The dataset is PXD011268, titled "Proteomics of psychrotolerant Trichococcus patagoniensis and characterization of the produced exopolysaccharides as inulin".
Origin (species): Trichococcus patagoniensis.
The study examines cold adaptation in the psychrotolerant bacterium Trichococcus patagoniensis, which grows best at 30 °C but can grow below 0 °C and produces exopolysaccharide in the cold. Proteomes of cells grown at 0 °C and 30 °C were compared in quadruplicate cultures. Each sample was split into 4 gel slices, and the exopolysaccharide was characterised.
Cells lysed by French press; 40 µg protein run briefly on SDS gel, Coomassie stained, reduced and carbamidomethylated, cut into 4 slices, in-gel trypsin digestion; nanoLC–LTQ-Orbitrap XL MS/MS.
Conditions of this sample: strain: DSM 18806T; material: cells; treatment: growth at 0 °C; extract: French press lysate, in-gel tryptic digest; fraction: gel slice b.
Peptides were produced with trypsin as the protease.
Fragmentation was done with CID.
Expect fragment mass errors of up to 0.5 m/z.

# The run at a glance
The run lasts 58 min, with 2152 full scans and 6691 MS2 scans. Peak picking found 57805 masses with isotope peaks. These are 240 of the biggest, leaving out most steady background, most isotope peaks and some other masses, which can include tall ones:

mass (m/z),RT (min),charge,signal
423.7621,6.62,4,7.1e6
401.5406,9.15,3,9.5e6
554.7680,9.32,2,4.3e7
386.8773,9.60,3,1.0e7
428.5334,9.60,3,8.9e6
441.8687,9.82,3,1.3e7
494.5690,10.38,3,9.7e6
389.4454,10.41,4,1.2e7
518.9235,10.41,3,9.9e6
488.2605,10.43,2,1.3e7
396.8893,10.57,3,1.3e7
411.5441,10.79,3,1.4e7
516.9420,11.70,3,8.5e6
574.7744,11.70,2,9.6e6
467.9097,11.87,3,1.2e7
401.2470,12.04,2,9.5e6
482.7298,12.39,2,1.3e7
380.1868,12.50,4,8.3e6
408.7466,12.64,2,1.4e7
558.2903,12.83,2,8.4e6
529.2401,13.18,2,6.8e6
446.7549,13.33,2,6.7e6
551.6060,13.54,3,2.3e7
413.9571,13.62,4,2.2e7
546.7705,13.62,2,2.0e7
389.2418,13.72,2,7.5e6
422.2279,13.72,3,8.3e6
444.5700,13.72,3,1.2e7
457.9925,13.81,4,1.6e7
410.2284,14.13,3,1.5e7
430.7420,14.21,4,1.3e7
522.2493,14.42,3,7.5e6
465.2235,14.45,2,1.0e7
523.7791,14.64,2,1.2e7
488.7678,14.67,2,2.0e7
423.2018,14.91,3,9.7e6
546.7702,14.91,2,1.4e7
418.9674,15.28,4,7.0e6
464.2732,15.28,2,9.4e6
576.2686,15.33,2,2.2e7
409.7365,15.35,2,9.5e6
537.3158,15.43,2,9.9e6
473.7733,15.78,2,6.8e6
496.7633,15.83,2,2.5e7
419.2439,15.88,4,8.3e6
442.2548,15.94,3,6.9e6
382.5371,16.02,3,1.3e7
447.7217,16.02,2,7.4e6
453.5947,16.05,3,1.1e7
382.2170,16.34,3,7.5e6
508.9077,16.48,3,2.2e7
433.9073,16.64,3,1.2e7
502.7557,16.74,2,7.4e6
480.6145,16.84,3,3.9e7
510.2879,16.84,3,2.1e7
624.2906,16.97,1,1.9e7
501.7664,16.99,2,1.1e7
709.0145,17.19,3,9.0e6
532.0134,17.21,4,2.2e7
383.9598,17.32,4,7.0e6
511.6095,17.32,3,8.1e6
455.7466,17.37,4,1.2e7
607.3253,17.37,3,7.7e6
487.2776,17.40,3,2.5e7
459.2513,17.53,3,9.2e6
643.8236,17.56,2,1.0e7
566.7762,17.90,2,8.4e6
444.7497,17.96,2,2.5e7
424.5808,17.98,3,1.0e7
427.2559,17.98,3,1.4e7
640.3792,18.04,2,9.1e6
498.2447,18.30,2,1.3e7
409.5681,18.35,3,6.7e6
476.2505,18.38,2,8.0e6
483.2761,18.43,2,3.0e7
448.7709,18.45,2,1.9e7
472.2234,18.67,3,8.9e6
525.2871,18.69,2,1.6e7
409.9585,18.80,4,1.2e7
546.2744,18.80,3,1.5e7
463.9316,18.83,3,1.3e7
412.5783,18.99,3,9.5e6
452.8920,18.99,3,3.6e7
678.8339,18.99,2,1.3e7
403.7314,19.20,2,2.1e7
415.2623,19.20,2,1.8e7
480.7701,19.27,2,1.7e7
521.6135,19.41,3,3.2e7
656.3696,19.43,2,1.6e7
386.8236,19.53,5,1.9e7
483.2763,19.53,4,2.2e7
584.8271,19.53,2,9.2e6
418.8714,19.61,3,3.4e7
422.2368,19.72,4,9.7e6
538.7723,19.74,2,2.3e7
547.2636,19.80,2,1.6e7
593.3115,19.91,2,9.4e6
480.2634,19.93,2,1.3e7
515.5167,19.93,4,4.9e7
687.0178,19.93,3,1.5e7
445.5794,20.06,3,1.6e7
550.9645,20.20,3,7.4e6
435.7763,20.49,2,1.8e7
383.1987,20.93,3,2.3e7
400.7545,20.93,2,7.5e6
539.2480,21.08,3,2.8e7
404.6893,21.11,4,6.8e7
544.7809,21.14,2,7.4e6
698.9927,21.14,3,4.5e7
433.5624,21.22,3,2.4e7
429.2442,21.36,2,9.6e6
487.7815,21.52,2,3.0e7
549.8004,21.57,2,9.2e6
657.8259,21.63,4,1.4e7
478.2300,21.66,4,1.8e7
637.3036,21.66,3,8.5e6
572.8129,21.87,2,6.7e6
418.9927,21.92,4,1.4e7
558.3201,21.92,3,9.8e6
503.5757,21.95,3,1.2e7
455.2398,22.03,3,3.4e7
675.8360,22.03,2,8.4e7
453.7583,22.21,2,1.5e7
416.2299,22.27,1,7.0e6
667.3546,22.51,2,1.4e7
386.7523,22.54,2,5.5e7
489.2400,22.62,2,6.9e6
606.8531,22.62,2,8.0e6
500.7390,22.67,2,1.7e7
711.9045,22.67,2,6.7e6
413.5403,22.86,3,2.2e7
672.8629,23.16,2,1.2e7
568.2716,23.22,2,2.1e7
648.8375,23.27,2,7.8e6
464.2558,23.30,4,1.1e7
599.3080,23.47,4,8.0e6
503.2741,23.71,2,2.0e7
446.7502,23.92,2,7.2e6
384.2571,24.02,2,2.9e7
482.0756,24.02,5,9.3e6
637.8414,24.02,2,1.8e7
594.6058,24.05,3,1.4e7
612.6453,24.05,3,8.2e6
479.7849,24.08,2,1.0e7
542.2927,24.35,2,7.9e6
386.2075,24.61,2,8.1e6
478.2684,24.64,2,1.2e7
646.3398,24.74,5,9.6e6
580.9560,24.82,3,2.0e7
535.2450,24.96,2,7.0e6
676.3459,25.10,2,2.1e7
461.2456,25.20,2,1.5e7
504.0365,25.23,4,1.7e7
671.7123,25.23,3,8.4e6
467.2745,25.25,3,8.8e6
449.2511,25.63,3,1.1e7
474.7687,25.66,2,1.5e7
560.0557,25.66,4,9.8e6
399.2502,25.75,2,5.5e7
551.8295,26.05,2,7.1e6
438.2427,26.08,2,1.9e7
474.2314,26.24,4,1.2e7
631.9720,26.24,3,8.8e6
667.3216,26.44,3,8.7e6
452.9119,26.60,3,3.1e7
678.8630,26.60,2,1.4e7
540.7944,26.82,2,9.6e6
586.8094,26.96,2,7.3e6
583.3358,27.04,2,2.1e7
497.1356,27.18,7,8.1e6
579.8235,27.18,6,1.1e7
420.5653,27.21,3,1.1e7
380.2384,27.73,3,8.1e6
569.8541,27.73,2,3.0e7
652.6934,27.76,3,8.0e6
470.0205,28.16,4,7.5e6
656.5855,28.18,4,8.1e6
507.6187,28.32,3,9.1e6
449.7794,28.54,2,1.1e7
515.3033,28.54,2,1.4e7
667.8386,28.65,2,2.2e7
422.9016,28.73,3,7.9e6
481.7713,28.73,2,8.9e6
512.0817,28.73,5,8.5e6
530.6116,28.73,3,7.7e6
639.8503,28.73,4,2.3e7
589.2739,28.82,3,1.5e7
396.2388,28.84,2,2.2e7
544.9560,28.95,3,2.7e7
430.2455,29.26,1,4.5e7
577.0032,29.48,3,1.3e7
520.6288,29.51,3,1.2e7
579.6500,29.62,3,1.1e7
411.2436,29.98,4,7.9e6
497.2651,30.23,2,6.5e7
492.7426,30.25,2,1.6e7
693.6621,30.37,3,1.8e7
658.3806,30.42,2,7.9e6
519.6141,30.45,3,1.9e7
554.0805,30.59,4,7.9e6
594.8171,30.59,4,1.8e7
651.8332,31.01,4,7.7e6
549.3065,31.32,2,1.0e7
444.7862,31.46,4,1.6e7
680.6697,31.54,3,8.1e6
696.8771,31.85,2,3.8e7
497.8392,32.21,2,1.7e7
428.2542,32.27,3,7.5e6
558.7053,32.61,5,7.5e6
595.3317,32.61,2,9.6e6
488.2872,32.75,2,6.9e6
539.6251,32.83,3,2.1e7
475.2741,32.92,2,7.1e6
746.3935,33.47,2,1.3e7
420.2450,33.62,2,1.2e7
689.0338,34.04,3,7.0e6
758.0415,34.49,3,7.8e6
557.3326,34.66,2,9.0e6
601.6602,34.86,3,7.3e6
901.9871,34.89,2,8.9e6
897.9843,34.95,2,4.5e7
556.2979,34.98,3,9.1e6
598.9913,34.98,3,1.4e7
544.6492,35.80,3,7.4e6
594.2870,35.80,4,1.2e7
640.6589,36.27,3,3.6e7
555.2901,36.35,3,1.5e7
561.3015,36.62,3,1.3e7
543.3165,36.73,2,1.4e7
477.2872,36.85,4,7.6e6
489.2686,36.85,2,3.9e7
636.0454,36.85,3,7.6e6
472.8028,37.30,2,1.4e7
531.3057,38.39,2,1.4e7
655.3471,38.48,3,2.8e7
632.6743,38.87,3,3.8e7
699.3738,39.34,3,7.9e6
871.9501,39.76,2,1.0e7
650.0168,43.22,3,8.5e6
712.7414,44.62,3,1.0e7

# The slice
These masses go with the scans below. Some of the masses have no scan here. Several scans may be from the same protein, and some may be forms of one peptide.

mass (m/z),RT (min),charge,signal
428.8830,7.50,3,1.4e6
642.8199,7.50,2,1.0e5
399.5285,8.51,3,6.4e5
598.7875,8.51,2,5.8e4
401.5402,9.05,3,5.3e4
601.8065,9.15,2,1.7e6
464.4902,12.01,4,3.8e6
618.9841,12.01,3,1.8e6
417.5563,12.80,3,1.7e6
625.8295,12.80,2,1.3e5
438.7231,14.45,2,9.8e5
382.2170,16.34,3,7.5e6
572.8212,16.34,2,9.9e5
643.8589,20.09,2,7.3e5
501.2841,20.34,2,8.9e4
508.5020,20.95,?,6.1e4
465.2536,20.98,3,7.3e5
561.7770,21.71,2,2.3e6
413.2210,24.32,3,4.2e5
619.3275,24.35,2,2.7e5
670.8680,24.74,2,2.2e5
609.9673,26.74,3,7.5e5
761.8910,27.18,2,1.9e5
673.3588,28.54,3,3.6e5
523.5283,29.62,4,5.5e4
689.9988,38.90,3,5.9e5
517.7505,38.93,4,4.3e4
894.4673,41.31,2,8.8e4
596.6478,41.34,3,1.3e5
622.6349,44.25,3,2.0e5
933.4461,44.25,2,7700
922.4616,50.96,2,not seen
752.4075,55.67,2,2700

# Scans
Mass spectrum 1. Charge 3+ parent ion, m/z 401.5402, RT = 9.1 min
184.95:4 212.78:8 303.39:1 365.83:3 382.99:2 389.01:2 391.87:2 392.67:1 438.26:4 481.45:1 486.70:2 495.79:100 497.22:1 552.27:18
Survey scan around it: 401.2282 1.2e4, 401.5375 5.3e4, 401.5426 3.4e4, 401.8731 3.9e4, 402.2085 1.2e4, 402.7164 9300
Fragment ions: 438.26: y7^2+, 495.79: y8^2+, 552.27: y9^2+
Best hit: VLDAKEDEQR - fairly high, 90%
From: SSU ribosomal protein S1P (C8U37_10772, A0A2T5ILJ9)

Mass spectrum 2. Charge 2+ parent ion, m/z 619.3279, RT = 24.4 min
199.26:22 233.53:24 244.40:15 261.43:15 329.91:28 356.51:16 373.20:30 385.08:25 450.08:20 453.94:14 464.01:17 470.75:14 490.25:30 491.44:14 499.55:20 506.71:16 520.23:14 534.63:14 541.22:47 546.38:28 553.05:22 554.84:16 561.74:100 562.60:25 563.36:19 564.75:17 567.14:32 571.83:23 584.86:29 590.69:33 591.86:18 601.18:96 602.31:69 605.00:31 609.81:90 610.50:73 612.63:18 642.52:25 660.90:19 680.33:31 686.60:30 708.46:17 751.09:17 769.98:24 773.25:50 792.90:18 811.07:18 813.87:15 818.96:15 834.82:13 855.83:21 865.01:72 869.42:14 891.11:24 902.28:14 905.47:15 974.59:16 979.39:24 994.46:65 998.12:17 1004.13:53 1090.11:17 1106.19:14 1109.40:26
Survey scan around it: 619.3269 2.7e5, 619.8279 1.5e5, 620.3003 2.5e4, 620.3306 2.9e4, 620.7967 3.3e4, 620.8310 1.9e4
Fragment ions: 751.09: y7, 865.01: y8, 994.46: y9, 561.74: y10^2+, 373.20: b3, 891.11: b8, 1004.13: b9, 610.50: precursor-18^2+
Best hit: DKENGSFLLSK - high, 98%
From: SSU ribosomal protein S1P (C8U37_10772, A0A2T5ILJ9)

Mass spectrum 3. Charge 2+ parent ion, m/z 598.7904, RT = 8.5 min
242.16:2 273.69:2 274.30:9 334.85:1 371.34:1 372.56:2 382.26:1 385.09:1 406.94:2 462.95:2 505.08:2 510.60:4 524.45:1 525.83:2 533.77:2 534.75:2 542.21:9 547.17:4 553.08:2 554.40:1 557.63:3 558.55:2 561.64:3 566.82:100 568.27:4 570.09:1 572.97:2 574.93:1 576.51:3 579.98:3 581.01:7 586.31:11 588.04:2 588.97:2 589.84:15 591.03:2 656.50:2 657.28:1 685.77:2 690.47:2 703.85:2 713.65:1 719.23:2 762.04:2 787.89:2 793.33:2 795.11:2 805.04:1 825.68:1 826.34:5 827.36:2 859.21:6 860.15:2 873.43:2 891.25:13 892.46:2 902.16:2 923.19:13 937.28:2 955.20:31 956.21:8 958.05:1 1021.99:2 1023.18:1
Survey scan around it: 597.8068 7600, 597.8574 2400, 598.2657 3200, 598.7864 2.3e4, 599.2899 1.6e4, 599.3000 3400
Fragment ions: 274.30: y2, 826.34: y6, 955.20: y7, 542.21: y8^2+, 923.19: b7, 937.28: y7-18, 589.84: precursor-18^2+, 827.36: y6 isotope, 956.21: y7 isotope
Best hit: IKEM[+15.9949]M[+15.9949]EEVR - high, 98%
From: phosphoglucomutase (alpha-D-glucose-1,6-bisphosphate-dependent) (C8U37_10249, A0A2T5IQ57)

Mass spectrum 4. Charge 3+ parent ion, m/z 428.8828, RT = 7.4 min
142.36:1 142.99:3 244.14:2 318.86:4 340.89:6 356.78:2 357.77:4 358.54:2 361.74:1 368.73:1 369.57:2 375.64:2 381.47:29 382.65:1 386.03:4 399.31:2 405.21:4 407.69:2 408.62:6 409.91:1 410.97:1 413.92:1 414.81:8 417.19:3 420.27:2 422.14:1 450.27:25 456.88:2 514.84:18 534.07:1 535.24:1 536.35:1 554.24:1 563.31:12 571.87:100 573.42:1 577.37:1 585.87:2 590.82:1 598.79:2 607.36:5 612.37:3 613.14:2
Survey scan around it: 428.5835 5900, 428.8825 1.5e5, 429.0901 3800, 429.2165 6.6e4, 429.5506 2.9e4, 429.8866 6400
Fragment ions: 414.81: y7^2+, 450.27: y8^2+, 514.84: y9^2+, 571.87: y10^2+, 381.47: y10^3+, 142.99: b2, 386.03: b4
Best hit: AANEAPAAEERR - high, 99%
From: SSU ribosomal protein S1P (C8U37_10772, A0A2T5ILJ9)

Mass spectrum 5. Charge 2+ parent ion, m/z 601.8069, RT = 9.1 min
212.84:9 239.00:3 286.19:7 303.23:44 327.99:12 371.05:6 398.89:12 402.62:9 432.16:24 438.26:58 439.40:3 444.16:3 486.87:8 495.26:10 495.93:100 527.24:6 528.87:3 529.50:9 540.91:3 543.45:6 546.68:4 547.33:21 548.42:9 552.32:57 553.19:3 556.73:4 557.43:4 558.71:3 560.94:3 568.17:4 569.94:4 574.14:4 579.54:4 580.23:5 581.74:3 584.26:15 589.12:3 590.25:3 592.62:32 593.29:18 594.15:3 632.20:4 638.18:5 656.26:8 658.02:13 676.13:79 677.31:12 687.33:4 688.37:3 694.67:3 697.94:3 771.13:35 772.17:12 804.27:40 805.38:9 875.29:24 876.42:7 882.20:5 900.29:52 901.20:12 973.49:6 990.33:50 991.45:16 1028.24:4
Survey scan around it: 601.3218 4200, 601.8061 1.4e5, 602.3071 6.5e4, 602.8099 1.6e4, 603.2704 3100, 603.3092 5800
The same neutral mass as scan 1, in a different charge state and at about the same time. The peaks in common include that scan's y7^2+, y8^2+ and y9^2+.
Fragment ions: 303.23: y2, 432.16: y3, 547.33: y4, 676.13: y5, 804.27: y6, 402.62: y6^2+, 875.29: y7, 438.26: y7^2+, 990.33: y8, 495.93: y8^2+, 552.32: y9^2+, 212.84: b2, 327.99: b3, 398.89: b4, 527.24: b5, 656.26: b6, 771.13: b7, 900.29: b8, 1028.24: b9, 658.02: y5-18, 638.18: b6-18, 882.20: b8-18, 371.05: a4, 592.62: precursor-18^2+, 548.42: y4 isotope, 677.31: y5 isotope, 772.17: b7 isotope, 805.38: y6 isotope, 876.42: y7 isotope, 901.20: b8 isotope, 991.45: y8 isotope
Best hit: VLDAKEDEQR - high, 99%
From: SSU ribosomal protein S1P (C8U37_10772, A0A2T5ILJ9)

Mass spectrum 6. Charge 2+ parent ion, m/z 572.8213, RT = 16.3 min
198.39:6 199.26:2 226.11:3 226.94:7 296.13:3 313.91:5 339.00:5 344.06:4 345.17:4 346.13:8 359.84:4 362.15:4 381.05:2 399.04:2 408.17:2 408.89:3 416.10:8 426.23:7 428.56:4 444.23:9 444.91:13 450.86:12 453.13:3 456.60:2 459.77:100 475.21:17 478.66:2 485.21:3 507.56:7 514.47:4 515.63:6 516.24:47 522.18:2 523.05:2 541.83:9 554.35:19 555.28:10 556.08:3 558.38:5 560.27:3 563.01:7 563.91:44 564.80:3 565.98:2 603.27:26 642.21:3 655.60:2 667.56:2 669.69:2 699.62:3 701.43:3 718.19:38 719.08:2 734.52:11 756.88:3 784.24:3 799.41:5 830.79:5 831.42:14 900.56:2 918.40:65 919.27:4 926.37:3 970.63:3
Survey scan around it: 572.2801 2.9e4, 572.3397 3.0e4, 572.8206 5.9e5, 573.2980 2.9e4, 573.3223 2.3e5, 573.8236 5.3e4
Fragment ions: 346.13: y3, 475.21: y4, 603.27: y5, 718.19: y6, 831.42: y7, 918.40: y8, 459.77: y8^2+, 516.24: y9^2+, 799.41: b7, 450.86: y8-18^2+, 296.13: b3-18, 563.91: precursor-18^2+, 719.08: y6 isotope, 919.27: y8 isotope
Best hit: ILSIDKENGR - high, 99%
From: SSU ribosomal protein S1P (C8U37_10772, A0A2T5ILJ9)

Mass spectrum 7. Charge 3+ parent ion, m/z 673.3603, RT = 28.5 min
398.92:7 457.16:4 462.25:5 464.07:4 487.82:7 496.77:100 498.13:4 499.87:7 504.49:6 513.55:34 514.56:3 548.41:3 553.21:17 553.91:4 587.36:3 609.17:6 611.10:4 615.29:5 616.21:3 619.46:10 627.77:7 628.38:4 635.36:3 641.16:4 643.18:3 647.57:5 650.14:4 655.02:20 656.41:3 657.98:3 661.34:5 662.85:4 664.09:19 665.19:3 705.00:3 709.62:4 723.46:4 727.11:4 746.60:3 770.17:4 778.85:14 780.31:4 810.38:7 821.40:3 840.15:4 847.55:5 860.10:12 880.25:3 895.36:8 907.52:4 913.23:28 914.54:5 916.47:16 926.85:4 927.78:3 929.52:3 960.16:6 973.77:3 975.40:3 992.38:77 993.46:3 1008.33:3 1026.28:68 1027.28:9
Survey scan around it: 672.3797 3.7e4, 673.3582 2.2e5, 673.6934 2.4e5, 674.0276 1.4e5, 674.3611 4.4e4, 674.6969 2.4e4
Fragment ions: 462.25: y4, 780.31: y7, 895.36: y8, 992.38: y9, 496.77: y9^2+, 860.10: y15^2+, 916.47: y16^2+, 1026.28: b9, 513.55: b9^2+, 619.46: b11^2+, 778.85: b14^2+, 553.21: y10^2+ or b10-18^2+, 913.23: b8 or b17-18^2+, 993.46: y9 isotope, 1027.28: b9 isotope
Best hit: VSIVKEQELPDGNFSTVR - high, 99%
From: phosphoglucomutase (alpha-D-glucose-1,6-bisphosphate-dependent) (C8U37_10249, A0A2T5IQ57)

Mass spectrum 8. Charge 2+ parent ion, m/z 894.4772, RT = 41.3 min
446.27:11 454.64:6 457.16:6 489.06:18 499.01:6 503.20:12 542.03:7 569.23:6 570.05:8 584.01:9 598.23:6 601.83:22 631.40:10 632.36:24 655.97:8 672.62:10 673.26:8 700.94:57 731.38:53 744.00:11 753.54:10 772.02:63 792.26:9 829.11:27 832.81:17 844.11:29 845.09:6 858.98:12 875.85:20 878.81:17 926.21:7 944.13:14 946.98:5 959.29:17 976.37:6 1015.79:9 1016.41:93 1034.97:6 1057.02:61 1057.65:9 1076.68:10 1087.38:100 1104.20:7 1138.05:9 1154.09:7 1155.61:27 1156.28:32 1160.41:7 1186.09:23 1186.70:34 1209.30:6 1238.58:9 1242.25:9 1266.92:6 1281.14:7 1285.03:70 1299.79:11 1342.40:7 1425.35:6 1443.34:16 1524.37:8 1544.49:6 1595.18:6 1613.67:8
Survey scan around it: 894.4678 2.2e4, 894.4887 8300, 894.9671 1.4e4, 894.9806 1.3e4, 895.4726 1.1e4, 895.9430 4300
Fragment ions: 446.27: y4, 503.20: y5, 632.36: y6, 731.38: y7, 844.11: y8, 959.29: y9, 1016.41: y10, 1087.38: y11, 1186.70: y12, 489.06: b4, 601.83: b5, 700.94: b6, 829.11: b8, 944.13: b9, 1156.28: b11, 1342.40: b13, 1443.34: b14, 1613.67: b16, 584.01: b5-18, 926.21: b9-18, 1425.35: b14-18, 673.26: a6, 772.02: b7 or y15^2+, 845.09: y8 isotope
Best hit: LMDELVAGDIVEGTVAR - fairly high, 90%
From: SSU ribosomal protein S1P (C8U37_10772, A0A2T5ILJ9)

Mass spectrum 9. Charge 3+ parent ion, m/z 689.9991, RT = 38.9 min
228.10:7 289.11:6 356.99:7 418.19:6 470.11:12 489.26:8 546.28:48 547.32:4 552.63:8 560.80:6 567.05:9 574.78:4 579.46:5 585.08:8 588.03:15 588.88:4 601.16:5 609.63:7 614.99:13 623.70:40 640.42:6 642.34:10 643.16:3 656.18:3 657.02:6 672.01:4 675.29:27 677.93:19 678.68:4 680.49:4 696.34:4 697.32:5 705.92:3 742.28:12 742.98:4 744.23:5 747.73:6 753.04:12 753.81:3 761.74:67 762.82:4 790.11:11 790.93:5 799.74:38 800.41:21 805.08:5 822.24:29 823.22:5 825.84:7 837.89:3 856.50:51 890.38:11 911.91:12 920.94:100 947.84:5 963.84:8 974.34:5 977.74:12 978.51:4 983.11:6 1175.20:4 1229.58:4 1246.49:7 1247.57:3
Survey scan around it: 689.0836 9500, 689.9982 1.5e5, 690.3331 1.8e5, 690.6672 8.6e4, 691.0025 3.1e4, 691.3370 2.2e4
Fragment ions: 289.11: y2, 418.19: y3, 489.26: y4, 546.28: y5, 675.29: y6, 822.24: y7, 560.80: y10^2+, 642.34: y11^2+, 677.93: y12^2+, 742.28: y13^2+, 799.74: y14^2+, 856.50: y15^2+, 920.94: y16^2+, 977.74: y17^2+, 228.10: b2, 356.99: b3, 470.11: b4, 585.08: b5, 552.63: b9^2+, 588.03: b10^2+, 1246.49: b11, 623.70: b11^2+, 761.74: b13^2+, 790.11: b14^2+, 825.84: b15^2+, 890.38: b16^2+, 911.91: y16-18^2+, 567.05: b5-18, 696.34: b6-18, 614.99: b11-18^2+, 753.04: b13-18^2+, 547.32: y5 isotope, 823.22: y7 isotope, 1247.57: b11 isotope
Best hit: LNELDEAYRAAFEGAENR - high, 99%
From: Zinc transport system substrate-binding protein (C8U37_1051, A0A2T5IMP8)

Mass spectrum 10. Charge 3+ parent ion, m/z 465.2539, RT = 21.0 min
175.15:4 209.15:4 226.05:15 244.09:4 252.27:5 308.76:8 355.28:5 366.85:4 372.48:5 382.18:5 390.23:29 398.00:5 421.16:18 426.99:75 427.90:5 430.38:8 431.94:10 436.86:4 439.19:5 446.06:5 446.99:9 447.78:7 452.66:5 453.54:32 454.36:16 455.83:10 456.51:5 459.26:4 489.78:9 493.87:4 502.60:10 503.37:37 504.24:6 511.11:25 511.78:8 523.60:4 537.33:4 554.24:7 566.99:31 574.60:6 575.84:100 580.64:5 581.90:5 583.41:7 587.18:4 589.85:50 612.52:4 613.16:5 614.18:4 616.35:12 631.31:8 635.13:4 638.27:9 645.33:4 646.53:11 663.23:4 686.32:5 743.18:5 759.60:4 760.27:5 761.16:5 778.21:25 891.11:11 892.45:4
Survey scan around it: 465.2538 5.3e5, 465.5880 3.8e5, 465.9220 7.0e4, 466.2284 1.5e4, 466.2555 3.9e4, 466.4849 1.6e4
Fragment ions: 175.15: y1, 390.23: y3, 503.37: y4, 616.35: y5, 382.18: y6^2+, 511.11: y9^2+, 575.84: y10^2+, 426.99: y11^3+, 631.31: b6, 778.21: b7, 566.99: y10-18^2+, 226.05: b2-18, 502.60: b9^2+ or y9-18^2+, 504.24: y4 isotope
Best hit: DKENGSFLLSKR - high, 99%
From: SSU ribosomal protein S1P (C8U37_10772, A0A2T5ILJ9)

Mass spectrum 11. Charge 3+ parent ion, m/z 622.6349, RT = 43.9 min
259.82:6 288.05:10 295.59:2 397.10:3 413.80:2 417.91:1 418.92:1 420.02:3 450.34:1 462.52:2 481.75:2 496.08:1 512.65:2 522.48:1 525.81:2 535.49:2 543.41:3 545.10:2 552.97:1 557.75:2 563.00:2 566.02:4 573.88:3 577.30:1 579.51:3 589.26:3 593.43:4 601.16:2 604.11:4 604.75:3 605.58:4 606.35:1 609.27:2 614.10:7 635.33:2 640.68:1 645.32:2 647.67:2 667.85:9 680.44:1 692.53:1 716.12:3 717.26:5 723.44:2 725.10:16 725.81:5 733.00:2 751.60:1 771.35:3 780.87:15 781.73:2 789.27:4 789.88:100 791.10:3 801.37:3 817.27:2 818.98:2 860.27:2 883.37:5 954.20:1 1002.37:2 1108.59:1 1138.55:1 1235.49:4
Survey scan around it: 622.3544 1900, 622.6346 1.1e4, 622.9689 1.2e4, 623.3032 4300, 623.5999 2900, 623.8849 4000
Fragment ions: 1235.49: y10, 667.85: y11^2+, 725.10: y12^2+, 789.88: y13^2+, 288.05: b2, 543.41: b9^2+, 860.27: b14^2+, 780.87: y13-18^2+
Best hit: TWEDVPDEIKETFEK - high, 99%
From: Iron-regulated ABC transporter membrane component SufB (C8U37_11210, A0A2T5IIW4)

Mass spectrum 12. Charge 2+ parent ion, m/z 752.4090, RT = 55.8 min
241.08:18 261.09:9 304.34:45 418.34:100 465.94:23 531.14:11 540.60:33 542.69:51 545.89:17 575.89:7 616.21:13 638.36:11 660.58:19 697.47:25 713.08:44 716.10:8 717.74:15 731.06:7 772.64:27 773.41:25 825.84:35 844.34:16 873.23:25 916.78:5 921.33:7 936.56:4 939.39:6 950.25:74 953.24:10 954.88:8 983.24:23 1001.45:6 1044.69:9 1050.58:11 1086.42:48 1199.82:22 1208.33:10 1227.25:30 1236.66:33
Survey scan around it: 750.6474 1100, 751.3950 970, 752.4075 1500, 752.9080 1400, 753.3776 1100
Fragment ions: 304.34: y2, 418.34: y3, 531.14: y4, 660.58: y5, 1001.45: y8, 844.34: b7, 1086.42: b9
Best hit: EFLLDLIELNER - high, 99%
From: AIPR protein (C8U37_103125, A0A2T5IPM6)

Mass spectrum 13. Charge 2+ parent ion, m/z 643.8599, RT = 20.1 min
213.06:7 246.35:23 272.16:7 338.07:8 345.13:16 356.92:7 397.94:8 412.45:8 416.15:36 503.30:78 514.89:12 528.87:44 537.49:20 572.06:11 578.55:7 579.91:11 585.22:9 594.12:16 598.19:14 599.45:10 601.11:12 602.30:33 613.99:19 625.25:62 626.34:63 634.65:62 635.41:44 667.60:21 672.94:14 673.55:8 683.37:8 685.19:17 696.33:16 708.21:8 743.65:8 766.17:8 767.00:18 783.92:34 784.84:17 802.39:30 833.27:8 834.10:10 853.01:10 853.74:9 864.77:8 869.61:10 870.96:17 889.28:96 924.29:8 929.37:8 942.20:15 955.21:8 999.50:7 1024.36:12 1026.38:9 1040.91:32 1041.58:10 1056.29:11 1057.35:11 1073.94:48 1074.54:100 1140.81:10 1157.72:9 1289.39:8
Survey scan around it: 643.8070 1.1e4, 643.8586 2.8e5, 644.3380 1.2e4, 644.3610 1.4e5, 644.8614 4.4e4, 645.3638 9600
Fragment ions: 345.13: y3, 416.15: y4, 503.30: y5, 602.30: y6, 673.55: y7, 802.39: y8, 889.28: y9, 1074.54: y11, 213.06: b2, 685.19: b7, 1041.58: b11, 999.50: y10-18, 924.29: b10-18, 1024.36: b11-17, 585.22: y6-17 or y12-18^2+, 634.65: precursor-18^2+
Best hit: VIGQSEAVSAVAR - high, 99%
From: ATP-dependent Clp protease ATP-binding subunit ClpC (C8U37_12244, A0A2T5IC84)

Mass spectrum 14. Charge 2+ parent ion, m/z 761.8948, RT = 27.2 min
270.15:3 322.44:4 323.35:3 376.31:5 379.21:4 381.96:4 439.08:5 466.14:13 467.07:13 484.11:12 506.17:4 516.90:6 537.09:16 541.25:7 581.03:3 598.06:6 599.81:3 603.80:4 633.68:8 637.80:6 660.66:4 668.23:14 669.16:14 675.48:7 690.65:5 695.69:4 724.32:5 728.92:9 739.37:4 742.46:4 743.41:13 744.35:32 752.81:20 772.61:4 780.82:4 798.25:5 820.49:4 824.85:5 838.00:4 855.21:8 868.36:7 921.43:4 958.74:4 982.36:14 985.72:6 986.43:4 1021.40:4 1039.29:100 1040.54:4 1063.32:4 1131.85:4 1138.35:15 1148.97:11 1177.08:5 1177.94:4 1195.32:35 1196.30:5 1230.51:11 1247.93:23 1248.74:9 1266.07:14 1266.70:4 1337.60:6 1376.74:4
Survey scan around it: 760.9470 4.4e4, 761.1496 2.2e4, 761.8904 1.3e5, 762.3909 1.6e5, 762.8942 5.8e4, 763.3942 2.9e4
Fragment ions: 537.09: y5, 668.23: y6, 868.36: y8, 982.36: y9, 1039.29: y10, 1138.35: y11, 1195.32: y12, 1266.70: y13, 633.68: y13^2+, 1337.60: y14, 669.16: y14^2+, 484.11: b6, 541.25: b7, 855.21: b10, 986.43: b11, 1021.40: y10-18, 466.14: b6-18, 467.07: b6-17, 1230.51: b13-18, 752.81: precursor-18^2+, 1196.30: y12 isotope
Best hit: GQAAGVGNSIMYVGAK - high, 99%
From: Phosphoribosylformylglycinamidine synthase subunit PurL (purL, A0A2T5IIH5)

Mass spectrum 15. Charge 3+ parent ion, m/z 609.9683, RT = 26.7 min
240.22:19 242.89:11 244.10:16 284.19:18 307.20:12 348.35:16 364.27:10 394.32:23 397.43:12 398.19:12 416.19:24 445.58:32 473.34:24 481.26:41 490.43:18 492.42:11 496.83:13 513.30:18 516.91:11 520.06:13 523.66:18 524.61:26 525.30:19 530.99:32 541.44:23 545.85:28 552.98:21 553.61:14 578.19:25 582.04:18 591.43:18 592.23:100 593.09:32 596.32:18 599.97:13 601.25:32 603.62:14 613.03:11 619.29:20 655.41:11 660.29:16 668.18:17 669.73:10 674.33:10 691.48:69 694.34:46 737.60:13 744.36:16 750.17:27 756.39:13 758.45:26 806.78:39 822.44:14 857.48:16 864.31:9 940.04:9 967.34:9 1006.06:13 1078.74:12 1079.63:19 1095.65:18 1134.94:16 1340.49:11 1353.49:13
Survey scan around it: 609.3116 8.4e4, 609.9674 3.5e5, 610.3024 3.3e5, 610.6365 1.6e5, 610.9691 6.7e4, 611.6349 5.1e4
Fragment ions: 490.43: y5, 619.29: y6, 750.17: y7, 552.98: y10^2+, 691.48: y12^2+, 806.78: y14^2+, 669.73: b11^2+, 592.23: b5-18, 530.99: b9-18^2+, 596.32: b10-18^2+, 593.09: b5-18 isotope
Best hit: SETEYNKLLMESGAQK - fairly high, 90%
From: Transcription termination/antitermination protein NusA (nusA, A0A2T5IK92)

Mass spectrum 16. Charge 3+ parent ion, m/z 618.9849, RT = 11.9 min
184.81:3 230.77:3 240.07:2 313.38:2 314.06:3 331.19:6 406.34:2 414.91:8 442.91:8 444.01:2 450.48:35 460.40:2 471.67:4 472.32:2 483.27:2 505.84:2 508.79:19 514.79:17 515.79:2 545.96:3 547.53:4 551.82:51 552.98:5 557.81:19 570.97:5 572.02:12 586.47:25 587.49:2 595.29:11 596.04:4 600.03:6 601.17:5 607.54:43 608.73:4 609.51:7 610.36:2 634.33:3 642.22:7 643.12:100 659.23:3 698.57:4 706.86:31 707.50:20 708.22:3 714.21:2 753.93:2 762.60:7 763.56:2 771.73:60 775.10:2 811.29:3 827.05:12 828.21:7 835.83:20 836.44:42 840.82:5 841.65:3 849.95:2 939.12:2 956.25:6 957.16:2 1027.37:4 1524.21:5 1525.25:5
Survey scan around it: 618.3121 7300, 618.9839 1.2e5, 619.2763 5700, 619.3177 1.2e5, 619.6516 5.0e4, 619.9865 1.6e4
Fragment ions: 450.48: y8^2+, 607.54: y11^2+, 643.12: y12^2+, 706.86: y13^2+, 771.73: y14^2+, 835.83: y15^2+, 557.81: y15^3+, 595.29: y16^3+, 184.81: b2, 956.25: b9, 1027.37: b10, 840.82: b16^2+, 811.29: y7-17, 414.91: y7^2+ or a4, 508.79: y14-18^3+ or y14-17^3+, 514.79: y9^2+ or y14^3+, 572.02: y10^2+ or y4-17, 827.05: b8 or y15-18^2+, 957.16: b9 isotope
Best hit: ALEEKAANEAPAAEERR - high, 99%
From: SSU ribosomal protein S1P (C8U37_10772, A0A2T5ILJ9)

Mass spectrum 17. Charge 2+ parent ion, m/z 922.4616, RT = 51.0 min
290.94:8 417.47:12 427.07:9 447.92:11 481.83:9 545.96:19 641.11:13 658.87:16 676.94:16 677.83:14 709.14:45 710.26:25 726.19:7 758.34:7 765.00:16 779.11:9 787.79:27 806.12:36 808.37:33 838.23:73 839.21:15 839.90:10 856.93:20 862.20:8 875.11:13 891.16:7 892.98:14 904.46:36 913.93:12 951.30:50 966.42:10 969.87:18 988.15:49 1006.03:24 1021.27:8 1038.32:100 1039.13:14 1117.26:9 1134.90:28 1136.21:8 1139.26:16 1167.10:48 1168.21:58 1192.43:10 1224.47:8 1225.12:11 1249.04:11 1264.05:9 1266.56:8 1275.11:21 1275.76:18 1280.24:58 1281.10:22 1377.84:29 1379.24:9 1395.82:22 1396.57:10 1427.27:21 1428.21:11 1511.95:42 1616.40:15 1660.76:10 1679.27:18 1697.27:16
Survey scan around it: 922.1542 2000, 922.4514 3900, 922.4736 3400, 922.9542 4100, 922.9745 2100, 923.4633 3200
Fragment ions: 447.92: y4, 709.14: y6, 838.23: y7, 951.30: y8, 1038.32: y9, 1167.10: y10, 1280.24: y11, 1427.27: y12, 758.34: y13^2+, 808.37: y14^2+, 676.94: b6, 806.12: b7, 1396.57: b12, 1021.27: y9-17, 545.96: b5-18, 875.11: b8-18, 1117.26: b10-18, 710.26: y6 isotope, 839.21: y7 isotope, 1039.13: y9 isotope, 1281.10: y11 isotope, 1428.21: y12 isotope
Best hit: EVTSFIESIENFDSVK - high, 99%
From: phosphoglucomutase (alpha-D-glucose-1,6-bisphosphate-dependent) (C8U37_10249, A0A2T5IQ57)

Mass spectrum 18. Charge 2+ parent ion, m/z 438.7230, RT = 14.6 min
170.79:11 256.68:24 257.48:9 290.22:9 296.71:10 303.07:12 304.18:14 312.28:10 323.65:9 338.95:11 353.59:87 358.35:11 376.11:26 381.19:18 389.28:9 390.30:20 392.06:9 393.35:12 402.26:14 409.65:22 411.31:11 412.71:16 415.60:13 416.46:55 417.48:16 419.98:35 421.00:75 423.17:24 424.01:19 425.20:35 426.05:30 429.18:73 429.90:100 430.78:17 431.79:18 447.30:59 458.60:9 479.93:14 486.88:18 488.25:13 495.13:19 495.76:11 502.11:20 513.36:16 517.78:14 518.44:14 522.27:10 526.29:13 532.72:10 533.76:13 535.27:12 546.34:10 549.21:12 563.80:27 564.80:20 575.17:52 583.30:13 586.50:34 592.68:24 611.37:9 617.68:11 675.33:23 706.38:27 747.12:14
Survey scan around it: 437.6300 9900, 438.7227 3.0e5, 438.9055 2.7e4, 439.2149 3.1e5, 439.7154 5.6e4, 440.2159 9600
Fragment ions: 390.30: y3, 447.30: y4, 518.44: y5, 575.17: y6, 706.38: y7, 353.59: y7^2+, 429.90: precursor-18^2+
Best hit: GLMGAGTNR - medium, 65%
From: phosphoglucomutase (alpha-D-glucose-1,6-bisphosphate-dependent) (C8U37_10249, A0A2T5IQ57), if the peptide is right

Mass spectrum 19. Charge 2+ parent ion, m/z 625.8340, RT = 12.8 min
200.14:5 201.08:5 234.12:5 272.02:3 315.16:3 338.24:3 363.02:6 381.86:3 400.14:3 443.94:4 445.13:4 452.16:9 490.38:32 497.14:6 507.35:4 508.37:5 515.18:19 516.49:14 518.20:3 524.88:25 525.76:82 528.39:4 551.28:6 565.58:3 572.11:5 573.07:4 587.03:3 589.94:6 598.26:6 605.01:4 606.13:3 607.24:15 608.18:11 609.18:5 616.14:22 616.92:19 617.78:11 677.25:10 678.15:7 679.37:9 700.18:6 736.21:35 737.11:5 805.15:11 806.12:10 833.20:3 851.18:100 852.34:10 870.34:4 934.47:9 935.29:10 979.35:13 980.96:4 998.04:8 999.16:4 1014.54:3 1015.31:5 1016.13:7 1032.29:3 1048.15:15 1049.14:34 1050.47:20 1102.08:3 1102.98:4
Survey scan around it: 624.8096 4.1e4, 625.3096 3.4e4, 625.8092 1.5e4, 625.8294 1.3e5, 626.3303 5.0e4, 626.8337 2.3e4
Fragment ions: 338.24: y2, 452.16: y3, 551.28: y4, 679.37: y6, 736.21: y7, 851.18: y8, 979.35: y9, 490.38: y9^2+, 1050.47: y10, 525.76: y10^2+, 201.08: b2, 272.02: b3, 400.14: b4, 515.18: b5, 572.11: b6, 700.18: b8, 833.20: y8-18, 497.14: b5-18, 737.11: y7 isotope, 852.34: y8 isotope
Best hit: SIAKDGGAVNYR - high, 99%
From: Iron-regulated ABC transporter membrane component SufB (C8U37_11210, A0A2T5IIW4)

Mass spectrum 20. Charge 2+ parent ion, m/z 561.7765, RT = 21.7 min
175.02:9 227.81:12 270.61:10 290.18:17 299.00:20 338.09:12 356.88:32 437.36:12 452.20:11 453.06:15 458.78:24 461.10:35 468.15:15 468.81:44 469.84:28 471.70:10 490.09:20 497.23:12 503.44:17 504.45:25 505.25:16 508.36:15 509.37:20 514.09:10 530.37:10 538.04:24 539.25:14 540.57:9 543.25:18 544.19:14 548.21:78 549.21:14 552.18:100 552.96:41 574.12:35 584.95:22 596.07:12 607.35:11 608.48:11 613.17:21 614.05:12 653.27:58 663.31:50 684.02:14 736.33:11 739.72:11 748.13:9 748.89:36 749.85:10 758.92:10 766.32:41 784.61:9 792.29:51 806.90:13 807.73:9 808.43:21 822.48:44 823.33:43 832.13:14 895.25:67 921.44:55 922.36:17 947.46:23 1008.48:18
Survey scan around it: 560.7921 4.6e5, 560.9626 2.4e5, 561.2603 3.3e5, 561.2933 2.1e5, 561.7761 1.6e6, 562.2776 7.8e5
Against scan 9, this peptide measures about 945.44 Da lighter. Shared peaks include that scan's b2, b3 and b5.
Fragment ions: 175.02: y1, 338.09: y2, 538.04: y4, 653.27: y5, 766.32: y6, 895.25: y7, 227.81: b2, 356.88: b3, 584.95: b5, 748.13: y6-18, 453.06: b4-17
Best hit: LNELDEAYR - high, 99%
From: Zinc transport system substrate-binding protein (C8U37_1051, A0A2T5IMP8)

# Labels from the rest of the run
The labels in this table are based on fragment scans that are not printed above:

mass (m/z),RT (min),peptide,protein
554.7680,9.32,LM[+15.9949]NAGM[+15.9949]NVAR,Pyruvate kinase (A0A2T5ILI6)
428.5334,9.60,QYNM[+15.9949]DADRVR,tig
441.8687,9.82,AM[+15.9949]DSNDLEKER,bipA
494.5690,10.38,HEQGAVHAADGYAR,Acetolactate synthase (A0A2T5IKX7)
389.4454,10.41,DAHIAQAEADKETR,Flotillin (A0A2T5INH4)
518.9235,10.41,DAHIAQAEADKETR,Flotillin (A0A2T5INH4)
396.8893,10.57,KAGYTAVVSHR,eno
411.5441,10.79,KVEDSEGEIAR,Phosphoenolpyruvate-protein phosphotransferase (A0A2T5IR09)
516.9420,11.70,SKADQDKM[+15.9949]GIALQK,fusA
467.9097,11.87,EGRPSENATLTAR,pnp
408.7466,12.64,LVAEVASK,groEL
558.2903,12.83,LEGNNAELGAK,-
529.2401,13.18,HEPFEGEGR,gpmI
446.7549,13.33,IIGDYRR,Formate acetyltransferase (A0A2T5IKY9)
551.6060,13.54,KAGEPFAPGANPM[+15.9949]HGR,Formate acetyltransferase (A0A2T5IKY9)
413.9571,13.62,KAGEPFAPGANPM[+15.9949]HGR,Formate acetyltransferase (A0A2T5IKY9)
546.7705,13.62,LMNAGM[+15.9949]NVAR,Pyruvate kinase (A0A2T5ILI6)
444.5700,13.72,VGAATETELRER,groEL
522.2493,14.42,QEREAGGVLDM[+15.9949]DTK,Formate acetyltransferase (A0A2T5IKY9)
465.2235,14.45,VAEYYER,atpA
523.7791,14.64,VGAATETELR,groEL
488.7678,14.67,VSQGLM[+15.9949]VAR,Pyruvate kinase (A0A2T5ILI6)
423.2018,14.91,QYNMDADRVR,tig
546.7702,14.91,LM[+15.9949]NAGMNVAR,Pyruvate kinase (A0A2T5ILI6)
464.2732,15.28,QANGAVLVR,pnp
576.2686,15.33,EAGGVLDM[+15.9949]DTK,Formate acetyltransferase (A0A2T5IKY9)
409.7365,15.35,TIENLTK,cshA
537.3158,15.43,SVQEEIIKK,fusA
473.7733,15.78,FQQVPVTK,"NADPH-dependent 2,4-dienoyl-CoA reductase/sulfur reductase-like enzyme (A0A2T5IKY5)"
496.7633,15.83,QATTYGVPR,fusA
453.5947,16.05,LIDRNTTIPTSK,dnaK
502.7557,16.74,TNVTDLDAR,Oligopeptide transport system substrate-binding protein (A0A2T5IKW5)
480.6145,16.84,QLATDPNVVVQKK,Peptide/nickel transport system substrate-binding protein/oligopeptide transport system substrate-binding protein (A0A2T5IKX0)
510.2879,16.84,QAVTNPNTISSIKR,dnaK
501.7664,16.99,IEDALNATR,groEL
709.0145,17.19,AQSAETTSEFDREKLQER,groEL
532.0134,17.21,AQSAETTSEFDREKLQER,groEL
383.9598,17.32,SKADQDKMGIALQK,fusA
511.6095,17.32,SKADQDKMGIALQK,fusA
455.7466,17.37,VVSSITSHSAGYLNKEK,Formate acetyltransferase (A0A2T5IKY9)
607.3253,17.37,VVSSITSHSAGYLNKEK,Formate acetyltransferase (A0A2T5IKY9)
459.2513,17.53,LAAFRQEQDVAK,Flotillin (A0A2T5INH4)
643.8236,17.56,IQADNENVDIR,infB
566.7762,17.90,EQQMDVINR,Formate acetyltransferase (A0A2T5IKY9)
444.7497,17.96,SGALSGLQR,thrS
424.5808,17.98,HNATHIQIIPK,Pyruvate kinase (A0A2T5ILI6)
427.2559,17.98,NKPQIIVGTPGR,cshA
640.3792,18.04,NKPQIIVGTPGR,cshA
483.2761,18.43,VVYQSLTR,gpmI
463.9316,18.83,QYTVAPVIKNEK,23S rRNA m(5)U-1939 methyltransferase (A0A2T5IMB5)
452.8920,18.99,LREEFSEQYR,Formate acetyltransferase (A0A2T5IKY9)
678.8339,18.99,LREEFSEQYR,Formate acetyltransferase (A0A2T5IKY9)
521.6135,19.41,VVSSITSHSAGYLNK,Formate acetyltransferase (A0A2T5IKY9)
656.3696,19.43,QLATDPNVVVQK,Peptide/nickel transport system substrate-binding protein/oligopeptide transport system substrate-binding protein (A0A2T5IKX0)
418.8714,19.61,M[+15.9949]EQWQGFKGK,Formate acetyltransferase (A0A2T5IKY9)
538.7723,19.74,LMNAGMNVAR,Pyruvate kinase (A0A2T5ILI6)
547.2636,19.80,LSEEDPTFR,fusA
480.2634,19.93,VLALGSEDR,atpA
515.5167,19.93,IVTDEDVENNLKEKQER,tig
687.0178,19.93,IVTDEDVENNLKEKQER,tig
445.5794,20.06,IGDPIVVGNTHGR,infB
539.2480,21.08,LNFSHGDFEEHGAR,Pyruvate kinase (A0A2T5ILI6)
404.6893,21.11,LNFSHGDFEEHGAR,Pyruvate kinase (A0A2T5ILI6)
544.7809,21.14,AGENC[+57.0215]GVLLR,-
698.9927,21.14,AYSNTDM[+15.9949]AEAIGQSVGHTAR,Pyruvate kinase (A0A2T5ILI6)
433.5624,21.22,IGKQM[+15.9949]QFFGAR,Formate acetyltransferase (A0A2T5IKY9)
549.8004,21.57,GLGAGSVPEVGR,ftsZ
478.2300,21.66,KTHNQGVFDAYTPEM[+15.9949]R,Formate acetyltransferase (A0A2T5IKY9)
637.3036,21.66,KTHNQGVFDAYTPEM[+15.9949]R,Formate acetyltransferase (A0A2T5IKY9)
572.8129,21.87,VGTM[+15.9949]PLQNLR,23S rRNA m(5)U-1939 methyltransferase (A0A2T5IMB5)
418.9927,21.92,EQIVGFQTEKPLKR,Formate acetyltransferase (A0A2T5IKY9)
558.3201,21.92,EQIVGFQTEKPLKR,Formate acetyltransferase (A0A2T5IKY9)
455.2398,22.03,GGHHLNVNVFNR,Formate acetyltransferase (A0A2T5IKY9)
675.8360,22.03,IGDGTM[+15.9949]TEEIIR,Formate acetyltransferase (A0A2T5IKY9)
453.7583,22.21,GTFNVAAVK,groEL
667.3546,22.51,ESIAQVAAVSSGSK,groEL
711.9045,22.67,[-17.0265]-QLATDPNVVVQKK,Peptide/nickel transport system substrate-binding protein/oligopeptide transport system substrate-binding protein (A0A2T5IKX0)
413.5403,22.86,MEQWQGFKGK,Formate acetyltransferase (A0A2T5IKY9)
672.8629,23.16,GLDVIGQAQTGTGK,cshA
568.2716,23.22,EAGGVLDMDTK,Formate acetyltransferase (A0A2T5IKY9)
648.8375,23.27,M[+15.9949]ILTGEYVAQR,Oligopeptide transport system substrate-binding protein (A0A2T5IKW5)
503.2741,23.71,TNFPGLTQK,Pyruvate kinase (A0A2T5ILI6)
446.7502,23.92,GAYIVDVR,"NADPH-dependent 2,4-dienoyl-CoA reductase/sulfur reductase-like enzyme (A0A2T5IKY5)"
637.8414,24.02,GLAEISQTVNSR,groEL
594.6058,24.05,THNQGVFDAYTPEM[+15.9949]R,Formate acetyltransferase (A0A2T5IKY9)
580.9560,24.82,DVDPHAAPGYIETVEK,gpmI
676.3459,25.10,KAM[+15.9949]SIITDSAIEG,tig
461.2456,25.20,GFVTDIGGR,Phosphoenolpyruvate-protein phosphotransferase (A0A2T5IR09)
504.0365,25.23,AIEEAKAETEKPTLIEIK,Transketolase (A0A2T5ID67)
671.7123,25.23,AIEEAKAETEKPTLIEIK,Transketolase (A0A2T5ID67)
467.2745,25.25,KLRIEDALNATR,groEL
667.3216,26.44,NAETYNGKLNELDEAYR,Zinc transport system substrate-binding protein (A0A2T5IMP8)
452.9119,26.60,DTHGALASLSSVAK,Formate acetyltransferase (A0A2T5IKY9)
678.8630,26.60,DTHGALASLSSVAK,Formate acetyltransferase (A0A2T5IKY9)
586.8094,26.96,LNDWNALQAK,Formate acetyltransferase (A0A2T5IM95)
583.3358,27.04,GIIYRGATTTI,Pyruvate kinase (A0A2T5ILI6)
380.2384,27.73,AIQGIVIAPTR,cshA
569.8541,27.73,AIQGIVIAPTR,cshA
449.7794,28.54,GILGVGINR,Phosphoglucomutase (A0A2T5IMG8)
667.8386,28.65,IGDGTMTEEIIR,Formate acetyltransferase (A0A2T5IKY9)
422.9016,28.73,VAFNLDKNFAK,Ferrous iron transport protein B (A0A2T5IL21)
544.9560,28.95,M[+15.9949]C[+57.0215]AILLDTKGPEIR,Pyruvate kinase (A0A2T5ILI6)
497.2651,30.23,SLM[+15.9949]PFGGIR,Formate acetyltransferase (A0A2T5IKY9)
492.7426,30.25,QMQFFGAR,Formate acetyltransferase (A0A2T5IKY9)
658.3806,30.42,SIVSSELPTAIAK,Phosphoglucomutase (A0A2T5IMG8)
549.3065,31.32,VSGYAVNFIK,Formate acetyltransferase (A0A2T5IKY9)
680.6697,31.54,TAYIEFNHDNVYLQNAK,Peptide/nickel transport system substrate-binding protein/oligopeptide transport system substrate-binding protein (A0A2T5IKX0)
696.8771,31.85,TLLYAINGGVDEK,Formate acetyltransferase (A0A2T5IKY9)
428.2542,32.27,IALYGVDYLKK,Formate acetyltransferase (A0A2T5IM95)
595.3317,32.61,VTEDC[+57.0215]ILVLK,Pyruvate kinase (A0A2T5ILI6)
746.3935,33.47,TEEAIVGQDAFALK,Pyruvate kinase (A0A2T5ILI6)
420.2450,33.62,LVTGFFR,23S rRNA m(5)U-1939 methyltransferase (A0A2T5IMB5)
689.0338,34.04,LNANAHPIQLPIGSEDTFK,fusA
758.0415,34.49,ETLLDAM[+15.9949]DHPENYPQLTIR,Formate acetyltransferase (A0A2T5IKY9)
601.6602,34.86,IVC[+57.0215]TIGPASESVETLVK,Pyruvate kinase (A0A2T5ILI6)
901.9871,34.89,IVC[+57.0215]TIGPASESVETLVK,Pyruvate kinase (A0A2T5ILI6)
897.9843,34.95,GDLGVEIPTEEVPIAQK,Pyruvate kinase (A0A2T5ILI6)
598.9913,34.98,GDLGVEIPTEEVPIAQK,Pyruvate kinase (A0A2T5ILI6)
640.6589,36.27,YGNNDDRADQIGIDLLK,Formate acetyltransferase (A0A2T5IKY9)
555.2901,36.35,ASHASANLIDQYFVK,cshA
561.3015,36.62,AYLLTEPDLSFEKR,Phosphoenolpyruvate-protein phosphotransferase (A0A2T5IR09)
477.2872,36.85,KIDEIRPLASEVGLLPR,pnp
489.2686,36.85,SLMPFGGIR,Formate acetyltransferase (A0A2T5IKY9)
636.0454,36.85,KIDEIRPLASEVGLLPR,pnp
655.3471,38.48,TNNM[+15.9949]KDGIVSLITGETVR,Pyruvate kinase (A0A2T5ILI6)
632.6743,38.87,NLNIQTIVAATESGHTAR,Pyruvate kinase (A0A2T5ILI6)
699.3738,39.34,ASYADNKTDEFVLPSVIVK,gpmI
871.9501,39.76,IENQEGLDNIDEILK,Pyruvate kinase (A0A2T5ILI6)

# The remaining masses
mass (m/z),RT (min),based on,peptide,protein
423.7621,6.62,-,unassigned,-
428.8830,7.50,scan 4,AANEAPAAEERR,SSU ribosomal protein S1P (A0A2T5ILJ9)
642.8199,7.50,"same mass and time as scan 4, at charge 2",AANEAPAAEERR,SSU ribosomal protein S1P (A0A2T5ILJ9)
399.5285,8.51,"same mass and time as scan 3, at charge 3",IKEM[+15.9949]M[+15.9949]EEVR,"phosphoglucomutase (alpha-D-glucose-1,6-bisphosphate-dependent) (A0A2T5IQ57)"
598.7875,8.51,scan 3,IKEM[+15.9949]M[+15.9949]EEVR,"phosphoglucomutase (alpha-D-glucose-1,6-bisphosphate-dependent) (A0A2T5IQ57)"
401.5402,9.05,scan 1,VLDAKEDEQR,SSU ribosomal protein S1P (A0A2T5ILJ9)
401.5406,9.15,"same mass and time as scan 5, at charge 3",VLDAKEDEQR,SSU ribosomal protein S1P (A0A2T5ILJ9)
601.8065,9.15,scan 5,VLDAKEDEQR,SSU ribosomal protein S1P (A0A2T5ILJ9)
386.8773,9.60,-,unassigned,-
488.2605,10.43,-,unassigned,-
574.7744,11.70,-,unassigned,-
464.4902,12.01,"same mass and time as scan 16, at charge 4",ALEEKAANEAPAAEERR,SSU ribosomal protein S1P (A0A2T5ILJ9)
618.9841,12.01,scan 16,ALEEKAANEAPAAEERR,SSU ribosomal protein S1P (A0A2T5ILJ9)
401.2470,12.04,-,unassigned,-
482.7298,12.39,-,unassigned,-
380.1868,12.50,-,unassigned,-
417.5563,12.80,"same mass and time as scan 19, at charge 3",SIAKDGGAVNYR,Iron-regulated ABC transporter membrane component SufB (A0A2T5IIW4)
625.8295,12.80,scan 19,SIAKDGGAVNYR,Iron-regulated ABC transporter membrane component SufB (A0A2T5IIW4)
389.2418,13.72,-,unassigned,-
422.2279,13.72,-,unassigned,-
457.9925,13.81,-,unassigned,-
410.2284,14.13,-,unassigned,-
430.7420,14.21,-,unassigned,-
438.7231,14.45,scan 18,GLMGAGTNR (uncertain),"phosphoglucomutase (alpha-D-glucose-1,6-bisphosphate-dependent) (A0A2T5IQ57), if the peptide is right"
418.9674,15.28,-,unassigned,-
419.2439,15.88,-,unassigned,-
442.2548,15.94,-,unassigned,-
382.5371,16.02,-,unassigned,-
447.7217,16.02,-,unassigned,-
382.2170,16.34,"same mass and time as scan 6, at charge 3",ILSIDKENGR,SSU ribosomal protein S1P (A0A2T5ILJ9)
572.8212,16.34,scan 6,ILSIDKENGR,SSU ribosomal protein S1P (A0A2T5ILJ9)
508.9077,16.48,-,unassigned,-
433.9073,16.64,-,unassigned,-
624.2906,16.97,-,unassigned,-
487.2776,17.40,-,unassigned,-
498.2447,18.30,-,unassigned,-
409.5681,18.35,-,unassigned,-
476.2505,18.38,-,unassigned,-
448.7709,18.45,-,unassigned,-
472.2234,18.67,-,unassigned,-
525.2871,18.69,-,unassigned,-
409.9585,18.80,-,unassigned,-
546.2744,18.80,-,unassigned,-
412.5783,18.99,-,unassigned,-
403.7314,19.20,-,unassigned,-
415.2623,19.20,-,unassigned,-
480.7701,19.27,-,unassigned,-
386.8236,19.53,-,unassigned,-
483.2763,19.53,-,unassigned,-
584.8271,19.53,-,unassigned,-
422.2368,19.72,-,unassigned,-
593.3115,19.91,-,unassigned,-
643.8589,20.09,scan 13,VIGQSEAVSAVAR,ATP-dependent Clp protease ATP-binding subunit ClpC (A0A2T5IC84)
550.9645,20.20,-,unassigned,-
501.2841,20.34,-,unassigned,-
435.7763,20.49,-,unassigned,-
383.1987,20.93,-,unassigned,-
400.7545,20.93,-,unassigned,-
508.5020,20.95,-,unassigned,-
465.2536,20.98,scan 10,DKENGSFLLSKR,SSU ribosomal protein S1P (A0A2T5ILJ9)
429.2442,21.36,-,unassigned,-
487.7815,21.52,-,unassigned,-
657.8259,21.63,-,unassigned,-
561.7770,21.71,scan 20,LNELDEAYR,Zinc transport system substrate-binding protein (A0A2T5IMP8)
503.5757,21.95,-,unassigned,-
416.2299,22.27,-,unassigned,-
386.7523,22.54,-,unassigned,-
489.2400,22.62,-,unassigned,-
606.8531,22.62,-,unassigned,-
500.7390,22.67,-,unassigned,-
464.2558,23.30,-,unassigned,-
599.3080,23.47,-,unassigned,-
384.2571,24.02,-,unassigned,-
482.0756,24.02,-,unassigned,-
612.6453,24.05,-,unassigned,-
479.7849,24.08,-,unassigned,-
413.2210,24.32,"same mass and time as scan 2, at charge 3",DKENGSFLLSK,SSU ribosomal protein S1P (A0A2T5ILJ9)
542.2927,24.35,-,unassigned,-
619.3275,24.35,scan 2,DKENGSFLLSK,SSU ribosomal protein S1P (A0A2T5ILJ9)
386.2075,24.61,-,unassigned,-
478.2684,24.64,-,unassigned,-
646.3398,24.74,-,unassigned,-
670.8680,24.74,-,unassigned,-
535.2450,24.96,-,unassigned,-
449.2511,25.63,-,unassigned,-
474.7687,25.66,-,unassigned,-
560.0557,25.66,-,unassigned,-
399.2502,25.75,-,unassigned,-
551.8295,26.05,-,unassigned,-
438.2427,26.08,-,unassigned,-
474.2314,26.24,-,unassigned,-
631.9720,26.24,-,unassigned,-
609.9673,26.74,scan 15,SETEYNKLLMESGAQK,nusA
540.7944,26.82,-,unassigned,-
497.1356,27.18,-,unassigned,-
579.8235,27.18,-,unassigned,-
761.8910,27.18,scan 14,GQAAGVGNSIMYVGAK,purL
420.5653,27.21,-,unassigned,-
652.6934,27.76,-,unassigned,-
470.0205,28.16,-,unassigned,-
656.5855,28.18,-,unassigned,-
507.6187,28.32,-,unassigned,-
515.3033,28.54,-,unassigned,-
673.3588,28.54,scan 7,VSIVKEQELPDGNFSTVR,"phosphoglucomutase (alpha-D-glucose-1,6-bisphosphate-dependent) (A0A2T5IQ57)"
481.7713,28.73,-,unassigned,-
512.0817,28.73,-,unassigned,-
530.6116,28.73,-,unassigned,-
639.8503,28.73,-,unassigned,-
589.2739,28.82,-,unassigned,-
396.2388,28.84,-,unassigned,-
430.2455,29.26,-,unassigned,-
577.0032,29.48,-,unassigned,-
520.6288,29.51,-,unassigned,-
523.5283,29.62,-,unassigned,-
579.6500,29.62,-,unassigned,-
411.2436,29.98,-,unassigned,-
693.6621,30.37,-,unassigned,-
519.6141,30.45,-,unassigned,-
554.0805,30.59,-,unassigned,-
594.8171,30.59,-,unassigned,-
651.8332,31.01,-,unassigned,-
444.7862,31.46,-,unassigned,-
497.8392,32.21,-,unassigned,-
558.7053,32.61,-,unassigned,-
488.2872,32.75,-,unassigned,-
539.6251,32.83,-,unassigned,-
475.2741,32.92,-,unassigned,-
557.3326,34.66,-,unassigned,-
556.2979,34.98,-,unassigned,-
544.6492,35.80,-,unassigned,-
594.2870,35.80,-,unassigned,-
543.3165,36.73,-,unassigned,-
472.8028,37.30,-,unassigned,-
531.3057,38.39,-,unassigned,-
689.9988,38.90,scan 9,LNELDEAYRAAFEGAENR,Zinc transport system substrate-binding protein (A0A2T5IMP8)
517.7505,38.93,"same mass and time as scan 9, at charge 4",LNELDEAYRAAFEGAENR,Zinc transport system substrate-binding protein (A0A2T5IMP8)
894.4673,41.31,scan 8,LMDELVAGDIVEGTVAR,SSU ribosomal protein S1P (A0A2T5ILJ9)
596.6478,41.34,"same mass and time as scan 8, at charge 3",LMDELVAGDIVEGTVAR,SSU ribosomal protein S1P (A0A2T5ILJ9)
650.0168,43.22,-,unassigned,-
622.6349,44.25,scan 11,TWEDVPDEIKETFEK,Iron-regulated ABC transporter membrane component SufB (A0A2T5IIW4)
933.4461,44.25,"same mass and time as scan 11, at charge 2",TWEDVPDEIKETFEK,Iron-regulated ABC transporter membrane component SufB (A0A2T5IIW4)
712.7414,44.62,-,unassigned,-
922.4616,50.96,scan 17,EVTSFIESIENFDSVK,"phosphoglucomutase (alpha-D-glucose-1,6-bisphosphate-dependent) (A0A2T5IQ57)"
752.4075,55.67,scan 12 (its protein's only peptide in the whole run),EFLLDLIELNER,AIPR protein (A0A2T5IPM6) (rests on one peptide)

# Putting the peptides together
- Scans 1, 2, 4, 5, 6, 8, 10 and 16: 7 peptides of SSU ribosomal protein S1P (C8U37_10772, A0A2T5ILJ9). These scans cover residues 96-107, 204-220, 264-273, 350-359 and 366-382 of its 420 residues.
- Scans 3, 7 and 17: 3 peptides of phosphoglucomutase (alpha-D-glucose-1,6-bisphosphate-dependent) (C8U37_10249, A0A2T5IQ57). These scans cover residues 165-180, 238-255 and 450-458 of its 541 residues. Scan 18 may belong here too.
- Scans 9 and 20: 2 peptides of Zinc transport system substrate-binding protein (C8U37_1051, A0A2T5IMP8). These scans cover residues 195-212 of its 322 residues.
- Scans 11 and 19: 2 peptides of Iron-regulated ABC transporter membrane component SufB (C8U37_11210, A0A2T5IIW4). These scans cover residues 90-104 and 345-356 of its 464 residues.